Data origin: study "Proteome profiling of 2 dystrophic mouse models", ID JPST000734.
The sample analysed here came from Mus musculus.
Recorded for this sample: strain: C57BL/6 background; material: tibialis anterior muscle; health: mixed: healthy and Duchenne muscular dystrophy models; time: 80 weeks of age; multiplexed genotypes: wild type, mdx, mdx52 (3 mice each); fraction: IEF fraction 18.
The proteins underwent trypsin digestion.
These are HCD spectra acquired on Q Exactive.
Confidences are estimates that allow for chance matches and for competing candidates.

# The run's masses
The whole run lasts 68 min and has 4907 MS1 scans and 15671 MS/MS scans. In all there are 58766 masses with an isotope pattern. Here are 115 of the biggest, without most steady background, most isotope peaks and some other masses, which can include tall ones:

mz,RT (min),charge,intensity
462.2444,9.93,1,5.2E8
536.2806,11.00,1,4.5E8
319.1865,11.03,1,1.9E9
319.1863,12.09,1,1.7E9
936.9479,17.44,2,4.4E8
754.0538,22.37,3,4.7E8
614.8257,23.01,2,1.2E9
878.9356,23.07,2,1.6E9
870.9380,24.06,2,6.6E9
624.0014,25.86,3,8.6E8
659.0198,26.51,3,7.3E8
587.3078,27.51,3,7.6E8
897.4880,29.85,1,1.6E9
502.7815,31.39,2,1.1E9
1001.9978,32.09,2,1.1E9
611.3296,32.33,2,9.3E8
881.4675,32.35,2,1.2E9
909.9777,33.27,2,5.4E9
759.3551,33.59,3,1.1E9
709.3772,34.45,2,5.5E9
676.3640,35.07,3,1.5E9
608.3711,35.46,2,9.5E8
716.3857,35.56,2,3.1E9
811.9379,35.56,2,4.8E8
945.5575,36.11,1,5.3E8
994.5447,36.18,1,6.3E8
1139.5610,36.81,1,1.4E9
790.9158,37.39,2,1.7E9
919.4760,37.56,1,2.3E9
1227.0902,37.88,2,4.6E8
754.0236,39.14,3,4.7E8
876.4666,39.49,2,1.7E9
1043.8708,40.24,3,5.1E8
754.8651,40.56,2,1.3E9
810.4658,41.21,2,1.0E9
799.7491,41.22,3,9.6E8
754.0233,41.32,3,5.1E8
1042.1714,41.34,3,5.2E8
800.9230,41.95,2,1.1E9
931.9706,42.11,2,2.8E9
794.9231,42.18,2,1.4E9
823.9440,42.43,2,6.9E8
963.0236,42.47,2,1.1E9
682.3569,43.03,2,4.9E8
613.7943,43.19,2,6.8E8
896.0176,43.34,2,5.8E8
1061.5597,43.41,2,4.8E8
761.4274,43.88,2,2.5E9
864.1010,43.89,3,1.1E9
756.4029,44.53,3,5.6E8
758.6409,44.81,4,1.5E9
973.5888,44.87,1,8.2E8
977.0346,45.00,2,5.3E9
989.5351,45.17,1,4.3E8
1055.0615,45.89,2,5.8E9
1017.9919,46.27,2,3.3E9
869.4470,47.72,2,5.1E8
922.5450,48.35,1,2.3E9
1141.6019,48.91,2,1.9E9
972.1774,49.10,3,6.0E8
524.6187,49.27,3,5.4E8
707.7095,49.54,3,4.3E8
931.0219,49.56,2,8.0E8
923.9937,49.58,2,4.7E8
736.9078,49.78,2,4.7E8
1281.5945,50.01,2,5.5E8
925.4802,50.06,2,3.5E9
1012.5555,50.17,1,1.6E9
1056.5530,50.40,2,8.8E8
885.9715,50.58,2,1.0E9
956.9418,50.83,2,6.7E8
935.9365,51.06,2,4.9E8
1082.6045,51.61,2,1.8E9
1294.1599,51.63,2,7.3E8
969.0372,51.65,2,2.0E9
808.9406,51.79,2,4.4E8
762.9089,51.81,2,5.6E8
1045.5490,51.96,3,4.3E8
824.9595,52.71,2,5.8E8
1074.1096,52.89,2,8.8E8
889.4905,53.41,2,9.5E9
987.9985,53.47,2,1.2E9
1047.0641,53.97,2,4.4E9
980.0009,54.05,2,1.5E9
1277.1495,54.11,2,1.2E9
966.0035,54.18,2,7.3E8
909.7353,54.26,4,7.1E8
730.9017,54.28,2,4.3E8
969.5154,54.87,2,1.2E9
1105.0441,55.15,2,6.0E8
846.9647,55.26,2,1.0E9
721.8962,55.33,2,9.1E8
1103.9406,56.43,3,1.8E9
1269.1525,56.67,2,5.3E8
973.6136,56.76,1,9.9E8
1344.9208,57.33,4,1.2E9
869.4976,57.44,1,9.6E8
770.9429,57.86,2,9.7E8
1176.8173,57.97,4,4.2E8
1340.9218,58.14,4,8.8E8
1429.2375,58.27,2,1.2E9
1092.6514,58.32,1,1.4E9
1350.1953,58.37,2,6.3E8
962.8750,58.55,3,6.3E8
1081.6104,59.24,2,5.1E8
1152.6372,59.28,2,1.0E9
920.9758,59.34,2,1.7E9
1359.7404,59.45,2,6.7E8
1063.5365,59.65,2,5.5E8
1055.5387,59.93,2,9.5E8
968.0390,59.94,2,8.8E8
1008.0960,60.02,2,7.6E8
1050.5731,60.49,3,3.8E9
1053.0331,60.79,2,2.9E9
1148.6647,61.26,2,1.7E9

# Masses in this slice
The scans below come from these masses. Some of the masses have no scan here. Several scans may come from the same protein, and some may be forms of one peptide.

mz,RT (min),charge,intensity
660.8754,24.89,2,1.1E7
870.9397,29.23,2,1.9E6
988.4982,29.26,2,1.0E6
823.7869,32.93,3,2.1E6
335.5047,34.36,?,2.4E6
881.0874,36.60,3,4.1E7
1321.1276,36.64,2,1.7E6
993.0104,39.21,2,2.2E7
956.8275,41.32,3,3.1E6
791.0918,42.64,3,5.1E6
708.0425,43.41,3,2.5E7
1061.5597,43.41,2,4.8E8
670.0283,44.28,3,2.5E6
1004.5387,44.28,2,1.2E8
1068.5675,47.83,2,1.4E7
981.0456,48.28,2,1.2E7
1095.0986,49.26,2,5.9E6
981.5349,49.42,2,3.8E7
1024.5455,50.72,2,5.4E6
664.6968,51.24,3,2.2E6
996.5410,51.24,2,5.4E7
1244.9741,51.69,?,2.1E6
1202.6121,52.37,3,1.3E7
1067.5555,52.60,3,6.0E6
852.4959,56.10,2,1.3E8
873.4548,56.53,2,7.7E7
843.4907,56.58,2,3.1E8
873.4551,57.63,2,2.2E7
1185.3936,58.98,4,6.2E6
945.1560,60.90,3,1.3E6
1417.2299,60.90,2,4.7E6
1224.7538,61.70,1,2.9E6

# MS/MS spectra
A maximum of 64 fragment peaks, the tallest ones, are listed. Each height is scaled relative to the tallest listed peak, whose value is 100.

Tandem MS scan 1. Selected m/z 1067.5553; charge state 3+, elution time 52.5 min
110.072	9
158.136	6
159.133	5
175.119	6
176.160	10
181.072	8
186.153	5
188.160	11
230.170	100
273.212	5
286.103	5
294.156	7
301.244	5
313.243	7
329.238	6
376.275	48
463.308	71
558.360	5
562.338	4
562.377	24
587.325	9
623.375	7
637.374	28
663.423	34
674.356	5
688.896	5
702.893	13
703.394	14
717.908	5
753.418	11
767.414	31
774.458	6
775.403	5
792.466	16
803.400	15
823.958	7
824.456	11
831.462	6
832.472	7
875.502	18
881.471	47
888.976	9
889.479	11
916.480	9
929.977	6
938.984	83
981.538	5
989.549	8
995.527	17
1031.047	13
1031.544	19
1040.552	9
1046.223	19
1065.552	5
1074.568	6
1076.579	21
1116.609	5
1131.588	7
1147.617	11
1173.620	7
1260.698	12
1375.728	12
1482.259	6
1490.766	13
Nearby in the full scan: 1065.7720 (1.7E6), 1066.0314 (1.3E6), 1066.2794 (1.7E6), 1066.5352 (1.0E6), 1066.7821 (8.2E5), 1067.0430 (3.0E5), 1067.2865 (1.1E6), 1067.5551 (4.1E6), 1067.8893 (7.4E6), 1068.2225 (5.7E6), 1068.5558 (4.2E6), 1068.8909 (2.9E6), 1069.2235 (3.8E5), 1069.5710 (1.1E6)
Possible identities: {"(tmt)-EK(succ)SELK(tmt)MEIDDLASNM(ox)ETVSK(tmt)": 0.85, "another sequence or form": 0.15}
Protein: Myosin-4 (Myh4, Q5SX39)
Annotated peaks: 230.17 (intact tag), 938.98 (b11²⁺), 463.31 (y2), 376.28 (y1), 881.47 (b10²⁺), 663.42 (y4), 767.41 (b8²⁺), 637.37 (b6²⁺), 562.38 (y3), 1076.58 (y8-CH4SO), 1046.22 (p-CH4SO³⁺), 1031.54 (b13²⁺ M+1), 875.50 (y6-CH4SO), 995.53 (b12²⁺), 792.47 (y5), 803.40 (b4), 703.39 (b7²⁺ M+1), 702.89 (b7²⁺), 1031.05 (b13²⁺), 1375.73 (y11-CH4SO), 1260.70 (y10-CH4SO), 1147.62 (y9-CH4SO), 824.46 (b9²⁺ M+1), 587.33 (b2), 916.48 (b5), 989.55 (y7-CH4SO), 823.96 (b9²⁺), 1131.59 (b15²⁺), 774.46 (y5-H2O), 929.98 (b11-H2O²⁺), 1074.57 (b14²⁺), 1065.55 (b14-H2O²⁺), 674.36 (b3), 775.40 (a4)

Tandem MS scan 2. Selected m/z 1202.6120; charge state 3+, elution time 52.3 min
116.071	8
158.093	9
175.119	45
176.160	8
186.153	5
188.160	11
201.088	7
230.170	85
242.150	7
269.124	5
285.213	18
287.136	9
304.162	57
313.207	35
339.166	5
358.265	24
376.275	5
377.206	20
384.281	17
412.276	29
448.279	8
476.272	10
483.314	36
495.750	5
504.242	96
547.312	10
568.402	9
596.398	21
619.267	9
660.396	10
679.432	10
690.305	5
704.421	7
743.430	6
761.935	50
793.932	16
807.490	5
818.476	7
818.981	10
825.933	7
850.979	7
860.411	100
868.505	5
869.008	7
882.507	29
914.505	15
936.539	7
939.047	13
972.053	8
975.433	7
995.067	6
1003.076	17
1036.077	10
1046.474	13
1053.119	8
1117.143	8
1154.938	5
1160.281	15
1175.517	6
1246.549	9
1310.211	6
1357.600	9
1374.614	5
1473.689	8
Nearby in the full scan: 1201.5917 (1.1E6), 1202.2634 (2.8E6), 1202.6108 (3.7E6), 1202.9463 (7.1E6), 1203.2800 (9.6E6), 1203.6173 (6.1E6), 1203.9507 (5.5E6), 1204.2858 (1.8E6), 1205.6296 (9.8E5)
Possible identities: {"(tmt)-M(ox)VALM(ox)QEK(tmt)NDLQLQVQAEADGLADAEER": 0.99}
Protein: Myosin-4 (Myh4, Q5SX39)
Annotated peaks: 860.41 (y8), 504.24 (y4), 230.17 (intact tag), 304.16 (y2), 175.12 (y1), 483.31 (b3-CH4SO), 412.28 (b2-CH4SO), 596.40 (b4-CH4SO), 377.21 (b1), 1046.47 (y10), 476.27 (b2), 547.31 (b3), 660.40 (b4), 1246.55 (y12), 287.14 (y2-NH3), 619.27 (y5), 158.09 (y1-NH3), 448.28 (a2), 1473.69 (y14), 975.43 (y9), 201.09 (internal AE), 825.93 (b10²⁺), 242.15 (internal LQ), 1175.52 (y11), 743.43 (b5-CH4SO), 1374.61 (y13), 690.31 (y6)

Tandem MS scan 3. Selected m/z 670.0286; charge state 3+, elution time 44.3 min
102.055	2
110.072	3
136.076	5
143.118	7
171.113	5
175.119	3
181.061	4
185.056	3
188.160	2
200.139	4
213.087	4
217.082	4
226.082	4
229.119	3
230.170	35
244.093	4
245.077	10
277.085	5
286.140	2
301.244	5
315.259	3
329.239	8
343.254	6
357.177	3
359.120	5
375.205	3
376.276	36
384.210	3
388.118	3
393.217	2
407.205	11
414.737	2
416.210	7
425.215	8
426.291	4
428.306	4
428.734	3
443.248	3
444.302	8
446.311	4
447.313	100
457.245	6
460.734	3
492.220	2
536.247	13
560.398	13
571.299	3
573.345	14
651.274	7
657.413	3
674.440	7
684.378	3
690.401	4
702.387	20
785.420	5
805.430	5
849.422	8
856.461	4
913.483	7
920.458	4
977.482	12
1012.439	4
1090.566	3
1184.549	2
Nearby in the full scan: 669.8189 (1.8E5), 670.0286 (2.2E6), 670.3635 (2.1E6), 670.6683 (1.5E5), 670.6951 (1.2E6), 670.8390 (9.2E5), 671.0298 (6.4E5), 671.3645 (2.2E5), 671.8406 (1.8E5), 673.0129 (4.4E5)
Possible identities: {"(tmt)-LTEEM(ox)AGLDENIAK(tmt)": 0.99}
Protein: Myosin-4 (Myh4, Q5SX39) (or a close relative)
Annotated peaks: 447.31 (y2), 376.28 (y1), 230.17 (intact tag), 702.39 (b4), 573.35 (b3), 560.40 (y3), 977.48 (b7), 245.08 (internal DE), 849.42 (b5), 444.30 (b2), 913.48 (b7-CH4SO), 674.44 (y4), 143.12 (internal GL-CO), 343.25 (b1), 171.11 (internal GL), 277.09 (internal EM(ox)), 785.42 (b5-CH4SO), 359.12 (internal DEN), 856.46 (b6-CH4SO), 217.08 (internal DE-CO), 226.08 (internal EN-H2O), 920.46 (b6), 426.29 (b2-H2O), 244.09 (internal EN), 229.12 (internal LD), 315.26 (a1), 684.38 (b4-H2O), 357.18 (internal ENI), 1090.57 (b8), 657.41 (y4-NH3), 102.06 (imm. E), 286.14 (internal GLD)

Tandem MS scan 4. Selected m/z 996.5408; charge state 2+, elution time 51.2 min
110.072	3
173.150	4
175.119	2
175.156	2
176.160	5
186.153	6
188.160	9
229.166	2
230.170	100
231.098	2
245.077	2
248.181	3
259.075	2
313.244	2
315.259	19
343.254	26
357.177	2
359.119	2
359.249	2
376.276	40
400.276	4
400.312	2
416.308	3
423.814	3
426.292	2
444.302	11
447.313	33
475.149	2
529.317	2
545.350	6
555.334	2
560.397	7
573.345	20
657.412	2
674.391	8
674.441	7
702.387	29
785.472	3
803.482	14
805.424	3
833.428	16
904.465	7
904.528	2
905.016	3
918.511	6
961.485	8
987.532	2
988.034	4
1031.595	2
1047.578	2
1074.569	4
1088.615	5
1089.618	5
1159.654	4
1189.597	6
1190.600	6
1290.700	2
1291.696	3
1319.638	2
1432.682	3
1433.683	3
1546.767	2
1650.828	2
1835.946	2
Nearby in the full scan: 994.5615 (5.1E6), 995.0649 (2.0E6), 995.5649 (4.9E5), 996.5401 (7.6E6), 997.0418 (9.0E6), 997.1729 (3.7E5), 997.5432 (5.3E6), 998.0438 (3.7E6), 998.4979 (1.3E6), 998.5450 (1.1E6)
Relative to scan 3, the neutral mass is about 16.00 Da lighter. The peaks in common include scan 3's b1, b2, b3, b4, y1, y2, y3 and y4. Shifted by that mass: scan 3's b5 to 833.43, b6 to 904.47, b7 to 961.49, b8 to 1074.57.
Possible identities: {"(tmt)-LTEEMAGLDENIAK(tmt)": 0.99}
Protein: Myosin-4 (Myh4, Q5SX39) (or a close relative)
Annotated peaks: 230.17 (intact tag), 376.28 (y1), 447.31 (y2), 702.39 (b4), 343.25 (b1), 573.35 (b3), 315.26 (a1), 833.43 (b5), 803.48 (y5), 444.30 (b2), 961.49 (b7), 674.39 (a4), 560.40 (y3), 904.47 (b6), 674.44 (y4), 918.51 (y6), 545.35 (a3), 1190.60 (b9 M+1), 1189.60 (b9), 1089.62 (y8 M+1), 1088.62 (y8), 1159.65 (y9), 988.03 (p-NH3²⁺), 1074.57 (b8), 1433.68 (b11 M+1), 1432.68 (b11), 785.47 (y5-H2O), 416.31 (a2), 1291.70 (y10 M+1), 245.08 (internal DE), 426.29 (b2-H2O), 1290.70 (y10), 555.33 (b3-H2O), 1031.60 (y7), 359.25 (y1-NH3), 357.18 (internal ENI), 987.53 (p-H2O²⁺), 657.41 (y4-NH3), 359.12 (internal DEN), 231.10 (internal TE)

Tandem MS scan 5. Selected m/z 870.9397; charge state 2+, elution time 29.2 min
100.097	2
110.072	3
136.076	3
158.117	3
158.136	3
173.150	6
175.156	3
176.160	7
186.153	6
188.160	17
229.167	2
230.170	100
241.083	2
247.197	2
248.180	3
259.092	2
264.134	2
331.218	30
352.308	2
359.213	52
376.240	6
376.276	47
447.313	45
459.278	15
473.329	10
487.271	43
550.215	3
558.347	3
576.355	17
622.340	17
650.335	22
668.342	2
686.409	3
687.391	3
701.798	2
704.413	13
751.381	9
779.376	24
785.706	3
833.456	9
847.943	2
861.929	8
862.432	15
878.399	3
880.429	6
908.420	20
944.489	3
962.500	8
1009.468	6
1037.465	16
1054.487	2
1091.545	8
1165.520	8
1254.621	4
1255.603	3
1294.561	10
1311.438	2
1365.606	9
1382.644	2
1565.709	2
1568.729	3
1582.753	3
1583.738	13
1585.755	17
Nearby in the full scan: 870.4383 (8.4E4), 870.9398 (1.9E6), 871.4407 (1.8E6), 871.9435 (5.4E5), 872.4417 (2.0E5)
Possible identities: {"(tmt)-EQYEEEQEAK(tmt)": 0.99}
Protein: Myosin-4 (Myh4, Q5SX39) (or a close relative)
Annotated peaks: 230.17 (intact tag), 359.21 (b1), 376.28 (y1), 447.31 (y2), 487.27 (b2), 331.22 (a1), 779.38 (b4), 650.34 (b3), 908.42 (b5), 576.36 (y3), 622.34 (a3), 1037.47 (b6), 862.43 (p-NH3²⁺), 459.28 (a2), 704.41 (y4), 1294.56 (b8), 1365.61 (b9), 751.38 (a4), 833.46 (y5), 1165.52 (b7), 962.50 (y6), 1091.55 (y7), 861.93 (p-H2O²⁺), 880.43 (a5), 1009.47 (a6), 558.35 (y3-H2O), 136.08 (imm. Y), 687.39 (y4-NH3), 944.49 (y6-H2O), 550.22 (internal QYEE), 686.41 (y4-H2O), 241.08 (internal EE-H2O), 259.09 (internal EE)

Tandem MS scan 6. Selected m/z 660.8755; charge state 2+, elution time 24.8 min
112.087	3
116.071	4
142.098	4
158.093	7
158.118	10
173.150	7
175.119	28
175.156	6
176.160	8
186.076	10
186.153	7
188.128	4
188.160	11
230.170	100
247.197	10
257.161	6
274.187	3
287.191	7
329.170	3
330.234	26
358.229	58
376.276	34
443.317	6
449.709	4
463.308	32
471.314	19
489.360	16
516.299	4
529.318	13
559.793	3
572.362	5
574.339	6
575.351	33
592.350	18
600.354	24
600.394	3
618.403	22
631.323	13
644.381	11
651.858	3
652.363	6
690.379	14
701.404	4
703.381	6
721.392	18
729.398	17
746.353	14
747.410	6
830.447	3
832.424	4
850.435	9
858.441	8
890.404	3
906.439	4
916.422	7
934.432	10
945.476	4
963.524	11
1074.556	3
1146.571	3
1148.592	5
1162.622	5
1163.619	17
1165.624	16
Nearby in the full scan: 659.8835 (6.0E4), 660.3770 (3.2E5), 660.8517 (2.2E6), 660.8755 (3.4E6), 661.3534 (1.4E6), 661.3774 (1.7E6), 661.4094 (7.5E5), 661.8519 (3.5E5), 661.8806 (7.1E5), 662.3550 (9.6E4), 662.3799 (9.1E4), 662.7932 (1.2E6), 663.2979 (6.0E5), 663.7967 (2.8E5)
Possible identities: {"(tmt)-QLEEESK(tmt)": 0.99}
Protein: Myosin-4 (Myh4, Q5SX39) (or a close relative)
Annotated peaks: 230.17 (intact tag), 358.23 (b1), 376.28 (y1), 463.31 (y2), 330.23 (a1), 600.35 (b3), 471.31 (b2), 592.35 (y3), 721.39 (y4), 729.40 (b4), 963.52 (y6), 850.44 (y5), 858.44 (b5), 443.32 (a2), 574.34 (y3-H2O), 652.36 (p-NH3²⁺), 703.38 (y4-H2O), 572.36 (a3), 945.48 (b6), 832.42 (y5-H2O), 701.40 (a4), 830.45 (a5)
Probable co-eluting peptide: (tmt)-GAGTDDSTLVR/2 at m/z 660.85, with 175.12 (y1), 274.19 (y2), 516.30 (b4), 575.35 (y5), 631.32 (b5), 690.38 (y6), 746.35 (b6), 934.43 (b8)

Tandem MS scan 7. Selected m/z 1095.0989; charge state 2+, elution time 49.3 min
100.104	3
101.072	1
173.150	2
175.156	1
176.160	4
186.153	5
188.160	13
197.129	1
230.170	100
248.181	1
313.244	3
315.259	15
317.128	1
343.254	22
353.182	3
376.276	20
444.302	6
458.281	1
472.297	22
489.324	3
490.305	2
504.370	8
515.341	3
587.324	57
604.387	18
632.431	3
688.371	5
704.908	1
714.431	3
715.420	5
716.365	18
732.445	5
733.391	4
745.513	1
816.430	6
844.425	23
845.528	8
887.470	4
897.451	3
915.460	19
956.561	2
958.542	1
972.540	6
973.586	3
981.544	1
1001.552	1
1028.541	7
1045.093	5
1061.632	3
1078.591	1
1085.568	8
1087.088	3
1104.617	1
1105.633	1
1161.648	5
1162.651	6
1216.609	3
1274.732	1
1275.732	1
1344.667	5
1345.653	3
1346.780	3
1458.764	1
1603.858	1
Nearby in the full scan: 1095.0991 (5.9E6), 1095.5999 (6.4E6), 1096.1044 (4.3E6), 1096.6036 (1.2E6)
Possible identities: {"(tmt)-IEDEQALGMQLQK(succ)K(tmt)": 0.90}
Protein: Myosin-4 (Myh4, Q5SX39) (or a close relative)
Annotated peaks: 230.17 (intact tag), 587.32 (b3), 844.43 (b5), 343.25 (b1), 472.30 (b2), 376.28 (y1), 915.46 (b6), 604.39 (y2), 716.37 (b4), 315.26 (a1), 845.53 (y4), 1085.57 (b8), 1028.54 (b7), 1162.65 (y7 M+1), 444.30 (a2), 816.43 (a5), 688.37 (a4), 732.45 (y3), 1161.65 (y7), 715.42 (y3-NH3), 1344.67 (b10), 887.47 (a6), 973.59 (y5), 714.43 (y3-H2O), 1216.61 (b9), 897.45 (b6-H2O), 956.56 (y5-NH3), 1275.73 (y8 M+1), 1274.73 (y8), 317.13 (internal GMQ), 101.07 (imm. Q)

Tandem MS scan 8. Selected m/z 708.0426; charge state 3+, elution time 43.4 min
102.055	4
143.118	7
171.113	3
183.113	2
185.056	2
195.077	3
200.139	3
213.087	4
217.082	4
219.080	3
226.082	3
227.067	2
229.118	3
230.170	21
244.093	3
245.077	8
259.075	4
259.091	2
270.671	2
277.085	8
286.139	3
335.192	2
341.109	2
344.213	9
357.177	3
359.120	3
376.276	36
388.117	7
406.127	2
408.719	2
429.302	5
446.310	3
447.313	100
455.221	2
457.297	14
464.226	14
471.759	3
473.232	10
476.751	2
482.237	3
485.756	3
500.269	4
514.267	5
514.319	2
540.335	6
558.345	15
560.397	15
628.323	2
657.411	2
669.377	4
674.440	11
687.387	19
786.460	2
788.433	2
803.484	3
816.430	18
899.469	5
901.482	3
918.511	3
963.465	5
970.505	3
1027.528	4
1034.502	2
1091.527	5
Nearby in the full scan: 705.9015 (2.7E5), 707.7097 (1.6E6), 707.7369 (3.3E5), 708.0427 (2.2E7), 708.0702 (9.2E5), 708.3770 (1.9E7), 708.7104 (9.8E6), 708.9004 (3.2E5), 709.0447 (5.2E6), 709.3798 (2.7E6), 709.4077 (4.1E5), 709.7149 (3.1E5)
Against scan 3, the neutral mass is about 114.04 Da heavier. Recurring here: scan 3's y1, y2, y3 and y4. Moved by the same mass: that scan's b1 to 457.30 (b2 here), b2 to 558.35 (b3 here), b3 to 687.39 (b4 here), b4 to 816.43 (b5 here), b5 to 963.47 (b6 here).
Possible identities: {"(tmt)-NLTEEM(ox)AGLDENIAK(tmt)": 0.99}
Protein: Myosin-4 (Myh4, Q5SX39) (or a close relative)
Annotated peaks: 447.31 (y2), 376.28 (y1), 230.17 (intact tag), 687.39 (b4), 816.43 (b5), 558.35 (b3), 560.40 (y3), 457.30 (b2), 674.44 (y4), 344.21 (b1), 245.08 (internal DE), 277.09 (internal EM(ox)), 143.12 (internal GL-CO), 388.12 (internal EEM(ox)-H2O), 540.34 (b3-H2O), 1091.53 (b8), 963.47 (b6), 429.30 (a2), 899.47 (b6-CH4SO), 217.08 (internal DE-CO), 259.08 (internal EM(ox)-H2O), 102.06 (imm. E), 669.38 (b4-H2O), 1027.53 (b8-CH4SO), 171.11 (internal GL), 229.12 (internal LD), 359.12 (internal DEN), 226.08 (internal EN-H2O), 357.18 (internal ENI), 918.51 (y6), 244.09 (internal EN), 901.48 (y6-NH3), 286.14 (internal GLD), 219.08 (internal M(ox)A), 803.48 (y5), 970.51 (b7-CH4SO), 788.43 (a5), 406.13 (internal EEM(ox)), 341.11 (internal DEN-H2O), 259.09 (internal EE), 1034.50 (b7), 657.41 (y4-NH3), 786.46 (y5-NH3), 227.07 (internal DE-H2O)

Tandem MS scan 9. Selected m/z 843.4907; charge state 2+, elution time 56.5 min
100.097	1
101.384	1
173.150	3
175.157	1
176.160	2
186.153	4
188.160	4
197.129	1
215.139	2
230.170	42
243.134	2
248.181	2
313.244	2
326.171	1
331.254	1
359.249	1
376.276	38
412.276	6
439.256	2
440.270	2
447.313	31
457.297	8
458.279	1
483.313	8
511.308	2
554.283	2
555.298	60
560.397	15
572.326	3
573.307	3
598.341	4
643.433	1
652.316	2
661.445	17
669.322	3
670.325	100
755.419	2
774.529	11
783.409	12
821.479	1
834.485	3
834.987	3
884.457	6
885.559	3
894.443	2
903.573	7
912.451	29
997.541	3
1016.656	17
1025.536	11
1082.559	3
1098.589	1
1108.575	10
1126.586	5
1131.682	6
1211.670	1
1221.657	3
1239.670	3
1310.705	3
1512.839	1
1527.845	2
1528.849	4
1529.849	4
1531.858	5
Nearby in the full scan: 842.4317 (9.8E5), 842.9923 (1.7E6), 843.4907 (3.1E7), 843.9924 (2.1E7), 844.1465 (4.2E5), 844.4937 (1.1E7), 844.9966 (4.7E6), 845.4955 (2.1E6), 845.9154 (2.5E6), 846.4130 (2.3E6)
Possible identities: {"(tmt)-DID(-h2o)DLELTLAK(tmt)": 0.75, "(tmt)-D(-h2o)IDDLELTLAK(tmt)": 0.15}
The fragments leave the site open.
Protein: Myosin-4 (Myh4, Q5SX39) (or a close relative)
Annotated peaks for the first candidate: 670.33 (b4), 555.30 (b3), 230.17 (intact tag), 376.28 (y1), 447.31 (y2), 912.45 (b6), 1016.66 (y7), 661.45 (y4), 560.40 (y3), 783.41 (b5), 774.53 (y5), 1025.54 (b7), 1108.58 (b8-H2O), 903.57 (y6), 884.46 (a6), 1131.68 (y8), 1126.59 (b8), 1221.66 (b9-H2O), 997.54 (a7), 834.99 (p-H2O²⁺ M+1), 885.56 (y6-H2O), 1310.71 (b10), 1239.67 (b9), 834.49 (p-H2O²⁺), 243.13 (internal LE), 440.27 (b2-H2O), 894.44 (b6-H2O), 215.14 (internal LT), 755.42 (a5), 652.32 (b4-H2O), 359.25 (y1-NH3), 458.28 (b2), 1211.67 (y9-NH3), 1098.59 (a8), 643.43 (y4-H2O), 197.13 (internal LT-H2O)

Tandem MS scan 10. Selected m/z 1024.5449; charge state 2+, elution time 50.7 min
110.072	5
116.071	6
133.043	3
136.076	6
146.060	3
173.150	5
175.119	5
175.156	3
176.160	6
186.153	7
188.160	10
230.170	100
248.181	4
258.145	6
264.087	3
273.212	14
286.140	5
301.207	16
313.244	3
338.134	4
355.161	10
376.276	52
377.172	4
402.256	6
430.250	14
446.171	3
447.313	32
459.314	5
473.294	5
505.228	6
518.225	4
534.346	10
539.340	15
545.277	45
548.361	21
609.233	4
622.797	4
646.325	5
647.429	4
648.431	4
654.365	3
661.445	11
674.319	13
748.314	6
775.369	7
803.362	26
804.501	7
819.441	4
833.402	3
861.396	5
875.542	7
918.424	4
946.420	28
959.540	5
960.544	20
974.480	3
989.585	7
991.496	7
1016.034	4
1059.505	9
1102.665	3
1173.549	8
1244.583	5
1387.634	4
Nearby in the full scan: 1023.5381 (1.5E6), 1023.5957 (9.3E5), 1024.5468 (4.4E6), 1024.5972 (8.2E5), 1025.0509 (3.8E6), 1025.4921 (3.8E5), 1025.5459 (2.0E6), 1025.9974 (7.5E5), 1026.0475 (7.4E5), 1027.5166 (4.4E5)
Possible identities: {"(tmt)-AEDEEE(me)INAE(me)LTAK(tmt)": 0.90}
Protein: Myosin-4 (Myh4, Q5SX39) (or a close relative)
Annotated peaks: 230.17 (intact tag), 376.28 (y1), 545.28 (b3), 447.31 (y2), 946.42 (b6), 803.36 (b5), 548.36 (y3), 301.21 (b1), 273.21 (a1), 430.25 (b2), 674.32 (b4), 661.45 (y4), 1059.51 (b7), 1173.55 (b8), 989.59 (y7), 804.50 (y5), 775.37 (a5), 875.54 (y6), 402.26 (a2), 1244.58 (b9), 646.33 (a4), 918.42 (a6), 1387.63 (b10), 1016.03 (p-NH3²⁺), 1102.67 (y8)

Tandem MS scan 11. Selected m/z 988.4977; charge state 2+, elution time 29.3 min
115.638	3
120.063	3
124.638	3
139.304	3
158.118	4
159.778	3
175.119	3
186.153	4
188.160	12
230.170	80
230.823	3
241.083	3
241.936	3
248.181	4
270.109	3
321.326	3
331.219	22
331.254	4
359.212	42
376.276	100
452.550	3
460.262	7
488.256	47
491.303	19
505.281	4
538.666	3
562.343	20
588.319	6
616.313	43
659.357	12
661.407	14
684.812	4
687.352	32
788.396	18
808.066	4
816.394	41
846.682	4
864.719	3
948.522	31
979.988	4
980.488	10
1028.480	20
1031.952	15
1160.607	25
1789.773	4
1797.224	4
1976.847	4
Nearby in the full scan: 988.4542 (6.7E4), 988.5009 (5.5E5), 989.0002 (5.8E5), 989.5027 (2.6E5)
Possible identities: {"(tmt)-EEQAEPDGTEVADK(tmt)": 0.99}
Protein: Myosin-4 (Myh4, Q5SX39) (or a close relative)
Annotated peaks: 376.28 (y1), 230.17 (intact tag), 488.26 (b2), 616.31 (b3), 359.21 (b1), 816.39 (b5), 687.35 (b4), 948.52 (y7), 1160.61 (y9), 331.22 (a1), 562.34 (y3), 1028.48 (b7), 491.30 (y2), 788.40 (a5), 661.41 (y4), 659.36 (a4), 460.26 (a2), 588.32 (a3), 979.99 (p-NH3²⁺), 270.11 (internal PDG)

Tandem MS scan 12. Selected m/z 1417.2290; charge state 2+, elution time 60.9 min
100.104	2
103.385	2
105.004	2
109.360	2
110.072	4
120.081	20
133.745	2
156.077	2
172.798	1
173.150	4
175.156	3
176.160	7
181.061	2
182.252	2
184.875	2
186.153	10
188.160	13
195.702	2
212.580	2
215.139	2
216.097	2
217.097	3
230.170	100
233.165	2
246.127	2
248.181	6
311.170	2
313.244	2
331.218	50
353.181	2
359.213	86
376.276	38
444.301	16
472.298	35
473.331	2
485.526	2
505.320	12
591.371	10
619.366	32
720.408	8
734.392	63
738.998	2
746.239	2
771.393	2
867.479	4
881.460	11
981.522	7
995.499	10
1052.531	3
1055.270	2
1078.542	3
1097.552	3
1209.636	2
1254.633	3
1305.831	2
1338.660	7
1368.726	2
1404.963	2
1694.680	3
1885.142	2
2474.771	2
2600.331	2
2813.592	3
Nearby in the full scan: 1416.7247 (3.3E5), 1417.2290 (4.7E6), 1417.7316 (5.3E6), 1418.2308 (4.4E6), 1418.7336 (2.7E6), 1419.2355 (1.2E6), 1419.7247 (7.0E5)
Possible identities: {"(tmt)-EIFDFNTLEQLC(cam)INFTNEK(tmt)": 0.99}
Protein: Myosin-4 (Myh4, Q5SX39)
Annotated peaks: 230.17 (intact tag), 359.21 (b1), 734.39 (b4), 331.22 (a1), 376.28 (y1), 472.30 (b2), 619.37 (b3), 120.08 (imm. F), 444.30 (a2), 505.32 (y2), 881.46 (b5), 995.50 (b6), 591.37 (a3), 720.41 (y4), 981.52 (y6), 867.48 (y5), 1078.54 (b7-H2O), 1254.63 (y8), 215.14 (internal TL), 216.10 (internal NT), 1209.64 (b8)

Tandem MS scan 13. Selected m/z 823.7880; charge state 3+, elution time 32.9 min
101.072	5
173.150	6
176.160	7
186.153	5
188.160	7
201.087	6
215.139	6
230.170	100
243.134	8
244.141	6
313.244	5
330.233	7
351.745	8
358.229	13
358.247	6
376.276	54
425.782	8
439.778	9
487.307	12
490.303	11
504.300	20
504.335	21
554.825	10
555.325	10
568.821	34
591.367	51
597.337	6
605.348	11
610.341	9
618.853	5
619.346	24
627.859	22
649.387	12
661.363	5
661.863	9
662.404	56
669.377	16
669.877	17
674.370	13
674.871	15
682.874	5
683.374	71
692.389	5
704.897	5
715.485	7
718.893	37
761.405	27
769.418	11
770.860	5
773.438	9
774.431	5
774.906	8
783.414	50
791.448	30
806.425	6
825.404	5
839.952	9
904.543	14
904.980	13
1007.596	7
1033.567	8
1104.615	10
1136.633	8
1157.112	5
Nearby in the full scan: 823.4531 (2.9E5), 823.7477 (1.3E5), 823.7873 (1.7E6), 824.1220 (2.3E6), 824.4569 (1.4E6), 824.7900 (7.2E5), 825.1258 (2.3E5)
Possible identities: {"(tmt)-QK(tmt)YEETQAELEASQK(tmt)": 0.99}
Protein: Myosin-4 (Myh4, Q5SX39)
Annotated peaks: 230.17 (intact tag), 683.37 (b7²⁺), 662.40 (y4), 376.28 (y1), 591.37 (y3), 783.41 (b9²⁺), 718.89 (b8²⁺), 568.82 (b5²⁺), 791.45 (y5), 619.35 (b6²⁺), 504.34 (y2), 504.30 (b4²⁺), 674.87 (b7-H2O²⁺ M+1), 674.37 (b7-H2O²⁺), 358.23 (b1), 487.31 (y2-NH3), 1104.62 (y8), 839.95 (b10²⁺), 773.44 (y5-H2O), 610.34 (b6-H2O²⁺), 439.78 (b3²⁺), 243.13 (internal EL), 1033.57 (y7), 1136.63 (b5), 774.91 (b9-NH3²⁺), 330.23 (a1), 715.49 (b2), 1007.60 (b4), 215.14 (internal EL-CO), 358.25 (b2²⁺), 201.09 (internal AE), 101.07 (imm. Q)

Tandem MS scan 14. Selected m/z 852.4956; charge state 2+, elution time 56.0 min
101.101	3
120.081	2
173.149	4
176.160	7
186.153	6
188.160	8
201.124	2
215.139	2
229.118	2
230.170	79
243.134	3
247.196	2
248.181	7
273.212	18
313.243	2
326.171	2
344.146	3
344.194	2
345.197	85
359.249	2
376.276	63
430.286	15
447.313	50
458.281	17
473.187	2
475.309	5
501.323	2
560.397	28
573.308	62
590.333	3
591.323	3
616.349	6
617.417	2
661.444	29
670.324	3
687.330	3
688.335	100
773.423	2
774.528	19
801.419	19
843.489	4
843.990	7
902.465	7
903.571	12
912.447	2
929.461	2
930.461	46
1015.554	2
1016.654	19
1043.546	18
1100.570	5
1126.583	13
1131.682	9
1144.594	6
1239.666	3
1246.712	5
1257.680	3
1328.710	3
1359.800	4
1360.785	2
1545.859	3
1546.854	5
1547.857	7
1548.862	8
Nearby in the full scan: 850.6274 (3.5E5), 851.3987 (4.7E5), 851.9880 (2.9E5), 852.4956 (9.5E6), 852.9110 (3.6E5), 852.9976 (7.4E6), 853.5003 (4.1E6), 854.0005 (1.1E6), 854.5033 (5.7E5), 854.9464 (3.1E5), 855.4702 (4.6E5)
Possible identities: {"(tmt)-DIDDLELTLAK(tmt)": 0.99}
Protein: Myosin-4 (Myh4, Q5SX39) (or a close relative)
Annotated peaks: 688.34 (b4), 345.20 (b1), 230.17 (intact tag), 376.28 (y1), 573.31 (b3), 447.31 (y2), 930.46 (b6), 661.44 (y4), 560.40 (y3), 801.42 (b5), 774.53 (y5), 1016.65 (y7), 1043.55 (b7), 458.28 (b2), 430.29 (a2), 1126.58 (b8-H2O), 903.57 (y6), 1131.68 (y8), 843.99 (p-H2O²⁺ M+1), 902.47 (a6), 1144.59 (b8), 1246.71 (y9), 843.49 (p-H2O²⁺), 1359.80 (y10), 1239.67 (b9-H2O), 1257.68 (b9), 670.32 (b4-H2O), 1328.71 (b10), 344.15 (internal IDD), 243.13 (internal LE), 359.25 (y1-NH3), 773.42 (a5), 215.14 (internal LT), 1015.55 (a7), 473.19 (internal DDLE), 912.45 (b6-H2O), 201.12 (internal ID-CO), 229.12 (internal ID)

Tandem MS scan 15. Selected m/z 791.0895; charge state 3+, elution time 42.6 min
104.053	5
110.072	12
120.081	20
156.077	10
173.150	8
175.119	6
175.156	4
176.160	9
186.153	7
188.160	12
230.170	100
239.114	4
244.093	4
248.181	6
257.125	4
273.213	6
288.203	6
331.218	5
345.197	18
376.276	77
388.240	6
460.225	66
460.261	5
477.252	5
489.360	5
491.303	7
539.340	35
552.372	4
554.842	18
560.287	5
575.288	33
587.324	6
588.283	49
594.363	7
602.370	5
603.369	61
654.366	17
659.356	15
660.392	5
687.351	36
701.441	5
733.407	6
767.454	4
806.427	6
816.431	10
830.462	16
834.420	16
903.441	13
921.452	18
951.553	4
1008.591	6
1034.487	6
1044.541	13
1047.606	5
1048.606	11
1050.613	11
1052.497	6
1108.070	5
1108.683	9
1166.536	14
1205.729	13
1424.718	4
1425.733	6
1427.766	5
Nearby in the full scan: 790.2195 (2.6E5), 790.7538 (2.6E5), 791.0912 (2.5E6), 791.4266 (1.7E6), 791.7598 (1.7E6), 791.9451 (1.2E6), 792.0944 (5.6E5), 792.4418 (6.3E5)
Possible identities: {"(tmt)-DDQVFSMNPPK(tmt)YDK(tmt)": 0.99}
Protein: Myosin-4 (Myh4, Q5SX39)
Annotated peaks: 230.17 (intact tag), 376.28 (y1), 460.23 (b2), 603.37 (y6²⁺), 588.28 (b3), 687.35 (b4), 120.08 (imm. F), 921.45 (b6), 554.84 (y5²⁺), 345.20 (b1), 654.37 (y3), 834.42 (b5), 830.46 (internal PPK(tmt)YD), 659.36 (a4), 1166.54 (b8), 903.44 (b6-H2O), 1205.73 (y6), 1108.68 (y5), 491.30 (y2), 594.36 (y6-H2O²⁺), 806.43 (a5), 1052.50 (b7), 733.41 (internal PK(tmt)YD), 1034.49 (b7-H2O), 560.29 (a3), 104.05 (imm. M), 660.39 (y7²⁺), 552.37 (internal PPK(tmt)), 244.09 (internal DQ)

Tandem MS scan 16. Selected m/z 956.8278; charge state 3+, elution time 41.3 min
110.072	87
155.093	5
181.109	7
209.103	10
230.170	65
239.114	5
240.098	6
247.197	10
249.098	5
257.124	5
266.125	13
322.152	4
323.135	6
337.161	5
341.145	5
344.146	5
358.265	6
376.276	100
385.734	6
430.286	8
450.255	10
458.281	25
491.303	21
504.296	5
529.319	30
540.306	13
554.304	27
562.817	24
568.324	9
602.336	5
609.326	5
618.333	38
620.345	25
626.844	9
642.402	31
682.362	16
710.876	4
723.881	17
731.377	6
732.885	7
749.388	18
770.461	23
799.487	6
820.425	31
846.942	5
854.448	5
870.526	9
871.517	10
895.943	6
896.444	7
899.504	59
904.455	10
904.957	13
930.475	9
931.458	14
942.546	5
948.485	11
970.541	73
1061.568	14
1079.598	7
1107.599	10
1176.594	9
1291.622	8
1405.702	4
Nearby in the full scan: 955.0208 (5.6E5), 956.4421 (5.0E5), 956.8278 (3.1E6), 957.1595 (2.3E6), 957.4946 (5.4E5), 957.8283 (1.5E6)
Possible identities: {"(tmt)-K(succ)ALQEAHQQTLDDLQAEEDK(tmt)": 0.90}
Protein: Myosin-4 (Myh4, Q5SX39) (or a close relative)
Annotated peaks: 376.28 (y1), 110.07 (imm. H), 970.54 (b6), 230.17 (intact tag), 899.50 (b5), 618.33 (b8²⁺), 820.43 (y5), 642.40 (b3), 529.32 (b2), 554.30 (b7²⁺), 620.35 (y3), 458.28 (b1), 770.46 (b4), 491.30 (y2), 749.39 (y4), 723.88 (b10-H2O²⁺), 682.36 (b9²⁺), 1061.57 (y7), 931.46 (y6-NH3), 266.13 (internal HQ), 904.96 (b13²⁺ M+1), 948.49 (y6), 1107.60 (b7), 450.26 (b5²⁺), 209.10 (internal AH), 904.46 (b13²⁺), 930.48 (y6-H2O), 1176.59 (y8), 430.29 (a1), 1291.62 (y9), 181.11 (internal AH-CO), 896.44 (b13-NH3²⁺ M+1), 732.89 (b10²⁺), 1079.60 (a7), 385.73 (b4²⁺), 358.27 (y1-H2O), 731.38 (y4-H2O), 895.94 (b13-NH3²⁺), 942.55 (a6), 337.16 (internal AHQ), 257.12 (internal QQ), 609.33 (b8-H2O²⁺), 846.94 (b12²⁺), 602.34 (y3-H2O), 344.15 (internal LDD)

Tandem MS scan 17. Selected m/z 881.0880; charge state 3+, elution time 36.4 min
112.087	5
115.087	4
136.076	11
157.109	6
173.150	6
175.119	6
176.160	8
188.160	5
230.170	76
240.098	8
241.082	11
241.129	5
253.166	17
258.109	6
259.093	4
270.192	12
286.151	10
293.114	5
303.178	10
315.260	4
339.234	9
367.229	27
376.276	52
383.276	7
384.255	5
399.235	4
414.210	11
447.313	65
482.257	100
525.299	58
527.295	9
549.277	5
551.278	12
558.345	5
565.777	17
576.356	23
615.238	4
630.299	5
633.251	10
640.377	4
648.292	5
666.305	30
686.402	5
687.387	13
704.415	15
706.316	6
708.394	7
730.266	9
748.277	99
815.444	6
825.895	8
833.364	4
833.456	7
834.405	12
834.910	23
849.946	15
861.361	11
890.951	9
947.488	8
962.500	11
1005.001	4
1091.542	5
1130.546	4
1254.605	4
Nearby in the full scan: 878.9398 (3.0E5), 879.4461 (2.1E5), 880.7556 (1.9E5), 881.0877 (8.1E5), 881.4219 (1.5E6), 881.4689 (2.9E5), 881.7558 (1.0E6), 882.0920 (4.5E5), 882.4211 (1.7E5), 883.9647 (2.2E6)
Against scan 5, this peptide measures about 900.38 Da heavier. Shared peaks include scan 5's y1, y2, y3, y4, y5, y6 and y7.
Possible identities: {"(tmt)-HDC(triox)DLLREQYEEEQEAK(tmt)": 0.90}
Protein: Myosin-4 (Myh4, Q5SX39) (or a close relative)
Annotated peaks: 482.26 (b2), 748.28 (b4), 230.17 (intact tag), 447.31 (y2), 376.28 (y1), 367.23 (b1), 576.36 (y3), 834.91 (y11²⁺ M+1), 565.78 (b7²⁺), 704.42 (y4), 687.39 (y4-NH3), 270.19 (internal LR), 834.41 (y11²⁺), 414.21 (internal REQ), 241.08 (internal EE-H2O), 861.36 (b5), 136.08 (imm. Y), 962.50 (y6), 633.25 (b3), 286.15 (internal RE), 890.95 (y12²⁺), 339.23 (a1), 730.27 (b4-H2O), 527.30 (internal LREQ), 947.49 (y13²⁺), 825.90 (y11-NH3²⁺), 240.10 (internal EQ-H2O), 833.46 (y5), 383.28 (internal LLR), 258.11 (internal EQ), 815.44 (y5-H2O), 112.09 (imm. R-NH3), 558.35 (y3-H2O), 630.30 (b8²⁺), 293.11 (internal YE), 1091.54 (y7), 686.40 (y4-H2O), 1130.55 (b7), 615.24 (b3-H2O), 399.24 (internal LRE), 833.36 (a5), 259.09 (internal EE), 1005.00 (y14²⁺), 1254.61 (y8)

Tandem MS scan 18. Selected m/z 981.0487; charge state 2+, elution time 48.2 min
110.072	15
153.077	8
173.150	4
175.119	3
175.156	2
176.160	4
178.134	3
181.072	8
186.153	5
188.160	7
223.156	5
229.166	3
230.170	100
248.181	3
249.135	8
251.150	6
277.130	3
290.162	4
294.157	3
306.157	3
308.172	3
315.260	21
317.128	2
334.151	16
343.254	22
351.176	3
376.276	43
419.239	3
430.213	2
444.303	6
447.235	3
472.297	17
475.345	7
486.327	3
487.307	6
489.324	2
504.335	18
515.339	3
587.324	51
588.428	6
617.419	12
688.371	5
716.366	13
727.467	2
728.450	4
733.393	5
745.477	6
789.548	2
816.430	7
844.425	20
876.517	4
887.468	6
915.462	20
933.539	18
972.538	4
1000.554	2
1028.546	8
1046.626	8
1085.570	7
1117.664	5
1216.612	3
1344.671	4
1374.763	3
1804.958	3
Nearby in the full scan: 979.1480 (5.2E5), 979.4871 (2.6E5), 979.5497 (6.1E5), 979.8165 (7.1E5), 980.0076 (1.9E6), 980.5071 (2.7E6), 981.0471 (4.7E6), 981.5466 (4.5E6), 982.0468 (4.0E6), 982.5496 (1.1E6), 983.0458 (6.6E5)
Compared with scan 7, this peptide measures about 228.10 Da lighter. The peaks in common include scan 7's b4, b5, b6, b7, b8, b9, b10 and y1. Moved by the same mass: that scan's y3 to 504.34 (y2 here), y4 to 617.42 (y3 here), y5 to 745.48 (y4 here), y7 to 933.54 (y6 here), y8 to 1046.63 (y7 here).
Possible identities: {"(tmt)-IEDEQALGMQLQK(tmt)": 0.99}
Protein: Myosin-4 (Myh4, Q5SX39) (or a close relative)
Annotated peaks: 230.17 (intact tag), 587.32 (b3), 376.28 (y1), 343.25 (b1), 315.26 (a1), 915.46 (b6), 844.43 (b5), 504.34 (y2), 933.54 (y6), 472.30 (b2), 716.37 (b4), 617.42 (y3), 1028.55 (b7), 1046.63 (y7), 816.43 (a5), 1085.57 (b8), 745.48 (y4), 887.47 (a6), 487.31 (y2-NH3), 444.30 (a2), 1117.66 (y8), 688.37 (a4), 972.54 (p-NH3²⁺), 728.45 (y4-NH3), 1344.67 (b10), 876.52 (y5), 1374.76 (y10), 1216.61 (b9), 486.33 (y2-H2O), 1000.55 (a7), 727.47 (y4-H2O), 317.13 (internal GMQ), 430.21 (internal LGMQ)

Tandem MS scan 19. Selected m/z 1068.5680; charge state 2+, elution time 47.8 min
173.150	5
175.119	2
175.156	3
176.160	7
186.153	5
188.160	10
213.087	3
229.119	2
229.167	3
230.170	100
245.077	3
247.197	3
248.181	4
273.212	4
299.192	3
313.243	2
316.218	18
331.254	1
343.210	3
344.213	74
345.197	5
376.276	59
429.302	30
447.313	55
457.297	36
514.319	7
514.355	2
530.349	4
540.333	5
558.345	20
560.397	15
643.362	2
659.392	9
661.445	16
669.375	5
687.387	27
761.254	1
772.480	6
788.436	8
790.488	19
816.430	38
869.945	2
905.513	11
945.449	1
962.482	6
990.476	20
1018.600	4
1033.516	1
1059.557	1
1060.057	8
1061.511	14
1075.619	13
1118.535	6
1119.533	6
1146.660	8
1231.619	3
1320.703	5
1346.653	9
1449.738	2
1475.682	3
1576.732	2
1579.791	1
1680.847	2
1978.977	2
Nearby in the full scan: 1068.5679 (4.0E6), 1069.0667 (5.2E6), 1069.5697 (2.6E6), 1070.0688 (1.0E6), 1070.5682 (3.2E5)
Possible identities: no peptide assigned

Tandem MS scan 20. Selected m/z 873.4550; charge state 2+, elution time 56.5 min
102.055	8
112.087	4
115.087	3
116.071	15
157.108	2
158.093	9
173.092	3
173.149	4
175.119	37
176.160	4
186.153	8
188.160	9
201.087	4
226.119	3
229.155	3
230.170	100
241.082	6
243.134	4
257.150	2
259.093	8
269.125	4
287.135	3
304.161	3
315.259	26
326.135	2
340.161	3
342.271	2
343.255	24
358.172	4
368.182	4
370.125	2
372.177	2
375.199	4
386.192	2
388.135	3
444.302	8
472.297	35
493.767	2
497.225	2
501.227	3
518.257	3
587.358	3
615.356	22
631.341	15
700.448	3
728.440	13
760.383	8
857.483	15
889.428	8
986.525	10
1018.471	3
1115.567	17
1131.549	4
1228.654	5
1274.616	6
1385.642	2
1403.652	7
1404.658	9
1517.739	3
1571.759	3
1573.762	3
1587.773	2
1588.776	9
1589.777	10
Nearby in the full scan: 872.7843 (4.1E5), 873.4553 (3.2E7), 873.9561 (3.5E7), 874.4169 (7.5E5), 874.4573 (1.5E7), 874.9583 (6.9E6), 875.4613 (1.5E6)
Possible identities: {"(tmt)-IEE(me)LEEEIE(me)AER": 0.45, "(tmt)-IEE(me)LEEELE(me)AER": 0.45}
The I/L forms fit the peaks equally well.
Protein: Myosin-4 (Myh4, Q5SX39) (or a close relative)
Annotated peaks for the first candidate: 230.17 (intact tag), 175.12 (y1), 472.30 (b2), 315.26 (a1), 343.26 (b1), 615.36 (b3), 1115.57 (b7), 631.34 (y5), 857.48 (b5), 728.44 (b4), 986.53 (b6), 1404.66 (y11 M+1), 158.09 (y1-NH3), 889.43 (y7), 102.06 (imm. E), 259.09 (internal EE), 444.30 (a2), 760.38 (y6), 1403.65 (y11), 1274.62 (y10), 241.08 (internal EE-H2O), 1228.65 (b8), 243.13 (internal LE), 1131.55 (y9), 358.17 (y3-NH3), 112.09 (imm. R-NH3), 201.09 (internal AE), 375.20 (y3), 368.18 (internal EE(me)L-H2O), 1018.47 (y8), 518.26 (y4), 587.36 (a3), 388.14 (internal EEE), 700.45 (a4), 173.09 (internal AE-CO), 229.16 (internal E(me)L-CO), 304.16 (y2), 287.14 (y2-NH3), 501.23 (y4-NH3), 370.13 (internal EEE-H2O), 386.19 (internal EE(me)L), 1385.64 (y11-H2O), 257.15 (internal E(me)L), 372.18 (internal LEE), 157.11 (y1-H2O)

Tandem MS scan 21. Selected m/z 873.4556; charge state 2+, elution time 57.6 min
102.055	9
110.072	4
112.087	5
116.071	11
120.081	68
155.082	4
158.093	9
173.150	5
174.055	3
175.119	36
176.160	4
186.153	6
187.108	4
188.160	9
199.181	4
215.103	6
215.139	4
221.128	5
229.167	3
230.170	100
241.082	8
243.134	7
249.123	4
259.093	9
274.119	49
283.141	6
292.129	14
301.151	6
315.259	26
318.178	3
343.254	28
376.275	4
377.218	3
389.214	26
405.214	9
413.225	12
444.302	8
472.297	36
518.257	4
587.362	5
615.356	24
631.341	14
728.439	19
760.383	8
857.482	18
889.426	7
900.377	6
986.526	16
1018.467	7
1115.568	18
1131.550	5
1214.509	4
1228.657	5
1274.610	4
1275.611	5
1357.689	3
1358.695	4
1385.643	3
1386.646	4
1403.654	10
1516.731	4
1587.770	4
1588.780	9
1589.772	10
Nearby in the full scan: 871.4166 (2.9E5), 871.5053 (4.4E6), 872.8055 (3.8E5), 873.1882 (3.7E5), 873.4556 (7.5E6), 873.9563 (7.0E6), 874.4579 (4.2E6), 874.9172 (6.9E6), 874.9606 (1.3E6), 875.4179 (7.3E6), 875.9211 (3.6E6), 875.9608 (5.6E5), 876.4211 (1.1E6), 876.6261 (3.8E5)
Possible identities: {"(tmt)-IEE(me)LEEEIEAE(me)R": 0.45, "(tmt)-IEE(me)LEEELEAE(me)R": 0.45}
The I/L forms fit the peaks equally well.
Protein: Myosin-4 (Myh4, Q5SX39) (or a close relative)
Annotated peaks for the first candidate: 230.17 (intact tag), 175.12 (y1), 472.30 (b2), 343.25 (b1), 315.26 (a1), 389.21 (y3), 615.36 (b3), 728.44 (b4), 857.48 (b5), 1115.57 (b7), 986.53 (b6), 631.34 (y5), 1403.65 (y11), 259.09 (internal EE), 158.09 (y1-NH3), 102.06 (imm. E), 444.30 (a2), 241.08 (internal EE-H2O), 760.38 (y6), 889.43 (y7), 1018.47 (y8), 243.13 (internal LE), 301.15 (y2-NH3), 215.10 (internal AE(me)), 1228.66 (b8), 587.36 (a3), 112.09 (imm. R-NH3), 1131.55 (y9), 1275.61 (y10 M+1), 187.11 (internal AE(me)-CO), 1386.65 (y11-H2O M+1), 1274.61 (y10), 1358.70 (b9 M+1), 215.14 (internal LE-CO), 518.26 (y4), 1357.69 (b9), 1385.64 (y11-H2O), 318.18 (y2)

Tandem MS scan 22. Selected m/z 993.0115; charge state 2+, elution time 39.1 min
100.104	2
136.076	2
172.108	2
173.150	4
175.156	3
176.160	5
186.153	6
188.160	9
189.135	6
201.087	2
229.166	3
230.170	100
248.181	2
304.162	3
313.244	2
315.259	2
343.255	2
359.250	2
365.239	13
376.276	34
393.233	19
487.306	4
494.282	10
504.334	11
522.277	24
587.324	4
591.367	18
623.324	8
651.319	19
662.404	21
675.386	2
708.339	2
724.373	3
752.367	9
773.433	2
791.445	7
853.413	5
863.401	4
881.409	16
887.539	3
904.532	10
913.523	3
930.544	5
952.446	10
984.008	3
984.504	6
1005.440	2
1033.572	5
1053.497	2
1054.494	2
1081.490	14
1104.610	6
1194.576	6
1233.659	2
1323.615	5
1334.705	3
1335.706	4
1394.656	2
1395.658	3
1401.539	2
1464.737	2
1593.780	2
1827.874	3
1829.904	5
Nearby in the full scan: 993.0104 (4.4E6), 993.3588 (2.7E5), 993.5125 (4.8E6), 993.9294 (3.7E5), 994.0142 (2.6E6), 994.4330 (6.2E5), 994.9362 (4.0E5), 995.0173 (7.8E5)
Against scan 13, the neutral mass is about 484.33 Da lighter. The peaks in common include that scan's y1, y2, y3, y4, y5, y7 and y8.
Possible identities: {"(tmt)-YEETQ(deam)AELEASQK(tmt)": 0.99}
Protein: Myosin-4 (Myh4, Q5SX39)
Annotated peaks: 230.17 (intact tag), 376.28 (y1), 522.28 (b2), 662.40 (y4), 651.32 (b3), 393.23 (b1), 591.37 (y3), 881.41 (b5), 1081.49 (b7), 365.24 (a1), 504.33 (y2), 904.53 (y6), 494.28 (a2), 952.45 (b6), 752.37 (b4), 623.32 (a3), 791.45 (y5), 1194.58 (b8), 1104.61 (y8), 984.50 (p-NH3²⁺), 1323.62 (b9), 1033.57 (y7), 853.41 (a5), 487.31 (y2-NH3), 1335.71 (y10 M+1), 863.40 (b5-H2O), 1334.71 (y10), 1395.66 (b10 M+1), 724.37 (a4), 984.01 (p-H2O²⁺), 1054.49 (a7 M+1), 1053.50 (a7), 1394.66 (b10), 136.08 (imm. Y), 201.09 (internal Q(deam)A), 1233.66 (y9), 773.43 (y5-H2O), 359.25 (y1-NH3)

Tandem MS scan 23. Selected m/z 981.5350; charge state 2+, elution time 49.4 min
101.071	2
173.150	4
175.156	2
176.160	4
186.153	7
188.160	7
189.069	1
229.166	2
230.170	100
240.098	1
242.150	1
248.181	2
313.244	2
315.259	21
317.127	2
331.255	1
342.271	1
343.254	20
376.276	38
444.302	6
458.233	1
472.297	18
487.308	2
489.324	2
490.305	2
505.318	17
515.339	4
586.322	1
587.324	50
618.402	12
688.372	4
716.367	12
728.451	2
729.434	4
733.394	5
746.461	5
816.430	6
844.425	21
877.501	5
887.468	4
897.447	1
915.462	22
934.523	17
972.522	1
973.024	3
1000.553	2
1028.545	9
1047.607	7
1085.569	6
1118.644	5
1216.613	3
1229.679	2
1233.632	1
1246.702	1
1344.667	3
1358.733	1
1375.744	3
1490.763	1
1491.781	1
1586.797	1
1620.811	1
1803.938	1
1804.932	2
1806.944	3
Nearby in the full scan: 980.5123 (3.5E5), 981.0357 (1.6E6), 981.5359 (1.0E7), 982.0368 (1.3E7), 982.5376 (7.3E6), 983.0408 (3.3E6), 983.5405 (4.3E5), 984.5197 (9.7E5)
Compared with scan 18, the neutral mass is about 0.97 Da heavier. Recurring here: that scan's b4, b5, b6, b7, b8, b9, b10 and y1. Shifted by that mass: that scan's y2 to 505.32, y3 to 618.40, y4 to 746.46, y5 to 877.50, y6 to 934.52.
Possible identities: {"(tmt)-IEDEQALGMQLQ(deam)K(tmt)": 0.99}
Protein: Myosin-4 (Myh4, Q5SX39) (or a close relative)
Annotated peaks: 230.17 (intact tag), 587.32 (b3), 376.28 (y1), 915.46 (b6), 844.43 (b5), 315.26 (a1), 343.25 (b1), 472.30 (b2), 934.52 (y6), 505.32 (y2), 716.37 (b4), 618.40 (y3), 1028.55 (b7), 1047.61 (y7), 1085.57 (b8), 816.43 (a5), 444.30 (a2), 746.46 (y4), 1118.64 (y8), 877.50 (y5), 688.37 (y10²⁺), 887.47 (a6), 729.43 (y4-NH3), 1375.74 (y10), 1344.67 (b10), 973.02 (p-NH3²⁺), 1216.61 (b9), 487.31 (y2-H2O), 728.45 (y4-H2O), 1000.55 (a7), 1229.68 (y9-NH3), 317.13 (internal GMQ), 101.07 (imm. Q), 1586.80 (b12), 1246.70 (y9), 972.52 (p-H2O²⁺), 897.45 (b6-H2O), 1490.76 (y11), 242.15 (internal QL), 189.07 (internal GM)

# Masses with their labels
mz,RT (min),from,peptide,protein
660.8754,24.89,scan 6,(tmt)-QLEEESK(tmt),Myh4 (or a close relative)
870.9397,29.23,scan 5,(tmt)-EQYEEEQEAK(tmt),Myh4 (or a close relative)
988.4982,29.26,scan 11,(tmt)-EEQAEPDGTEVADK(tmt),Myh4 (or a close relative)
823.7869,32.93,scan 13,(tmt)-QK(tmt)YEETQAELEASQK(tmt),Myh4
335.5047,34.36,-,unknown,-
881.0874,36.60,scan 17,(tmt)-HDC(triox)DLLREQYEEEQEAK(tmt),Myh4 (or a close relative)
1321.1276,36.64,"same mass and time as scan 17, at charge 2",(tmt)-HDC(triox)DLLREQYEEEQEAK(tmt),Myh4 (or a close relative)
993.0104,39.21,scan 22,(tmt)-YEETQ(deam)AELEASQK(tmt),Myh4
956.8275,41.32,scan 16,(tmt)-K(succ)ALQEAHQQTLDDLQAEEDK(tmt),Myh4 (or a close relative)
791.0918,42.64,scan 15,(tmt)-DDQVFSMNPPK(tmt)YDK(tmt),Myh4
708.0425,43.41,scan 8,(tmt)-NLTEEM(ox)AGLDENIAK(tmt),Myh4 (or a close relative)
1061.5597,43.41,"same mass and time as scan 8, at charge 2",(tmt)-NLTEEM(ox)AGLDENIAK(tmt),Myh4 (or a close relative)
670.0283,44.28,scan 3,(tmt)-LTEEM(ox)AGLDENIAK(tmt),Myh4 (or a close relative)
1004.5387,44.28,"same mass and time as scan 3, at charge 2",(tmt)-LTEEM(ox)AGLDENIAK(tmt),Myh4 (or a close relative)
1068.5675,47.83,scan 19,unknown,-
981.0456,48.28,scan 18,(tmt)-IEDEQALGMQLQK(tmt),Myh4 (or a close relative)
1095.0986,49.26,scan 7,(tmt)-IEDEQALGMQLQK(succ)K(tmt),Myh4 (or a close relative)
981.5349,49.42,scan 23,(tmt)-IEDEQALGMQLQ(deam)K(tmt),Myh4 (or a close relative)
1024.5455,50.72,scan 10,(tmt)-AEDEEE(me)INAE(me)LTAK(tmt),Myh4 (or a close relative)
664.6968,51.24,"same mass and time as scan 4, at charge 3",(tmt)-LTEEMAGLDENIAK(tmt),Myh4 (or a close relative)
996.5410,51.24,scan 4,(tmt)-LTEEMAGLDENIAK(tmt),Myh4 (or a close relative)
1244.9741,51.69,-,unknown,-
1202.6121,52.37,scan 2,(tmt)-M(ox)VALM(ox)QEK(tmt)NDLQLQVQAEADGLADAEER,Myh4
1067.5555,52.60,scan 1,(tmt)-EK(succ)SELK(tmt)MEIDDLASNM(ox)ETVSK(tmt),Myh4
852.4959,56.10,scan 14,(tmt)-DIDDLELTLAK(tmt),Myh4 (or a close relative)
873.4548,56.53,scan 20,(tmt)-IEE(me)LEEEIE(me)AER (I or L uncertain),Myh4 (or a close relative)
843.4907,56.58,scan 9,(tmt)-DID(-h2o)DLELTLAK(tmt) (site uncertain),Myh4 (or a close relative)
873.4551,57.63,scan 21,(tmt)-IEE(me)LEEEIEAE(me)R (I or L uncertain),Myh4 (or a close relative)
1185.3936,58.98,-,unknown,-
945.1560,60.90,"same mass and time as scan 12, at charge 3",(tmt)-EIFDFNTLEQLC(cam)INFTNEK(tmt),Myh4
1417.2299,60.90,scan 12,(tmt)-EIFDFNTLEQLC(cam)INFTNEK(tmt),Myh4
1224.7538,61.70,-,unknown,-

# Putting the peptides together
- Scans 1, 2, 3, 4, 5, 6, 7, 8, 9, 10, 11, 12, 13, 14, 15, 16, 17, 18, 20, 21, 22 and 23: 18 peptides of Myosin-4 (Myh4, Q5SX39). These scans cover residues 74-87, 373-386, 469-487, 881-908, 930-943, 957-967, 981-995, 1001-1020, 1098-1111, 1119-1130, 1224-1244, 1322-1328, 1342-1358 and 1462-1476 of its 1939 residues. 12 of the peptides could also come from a close relative.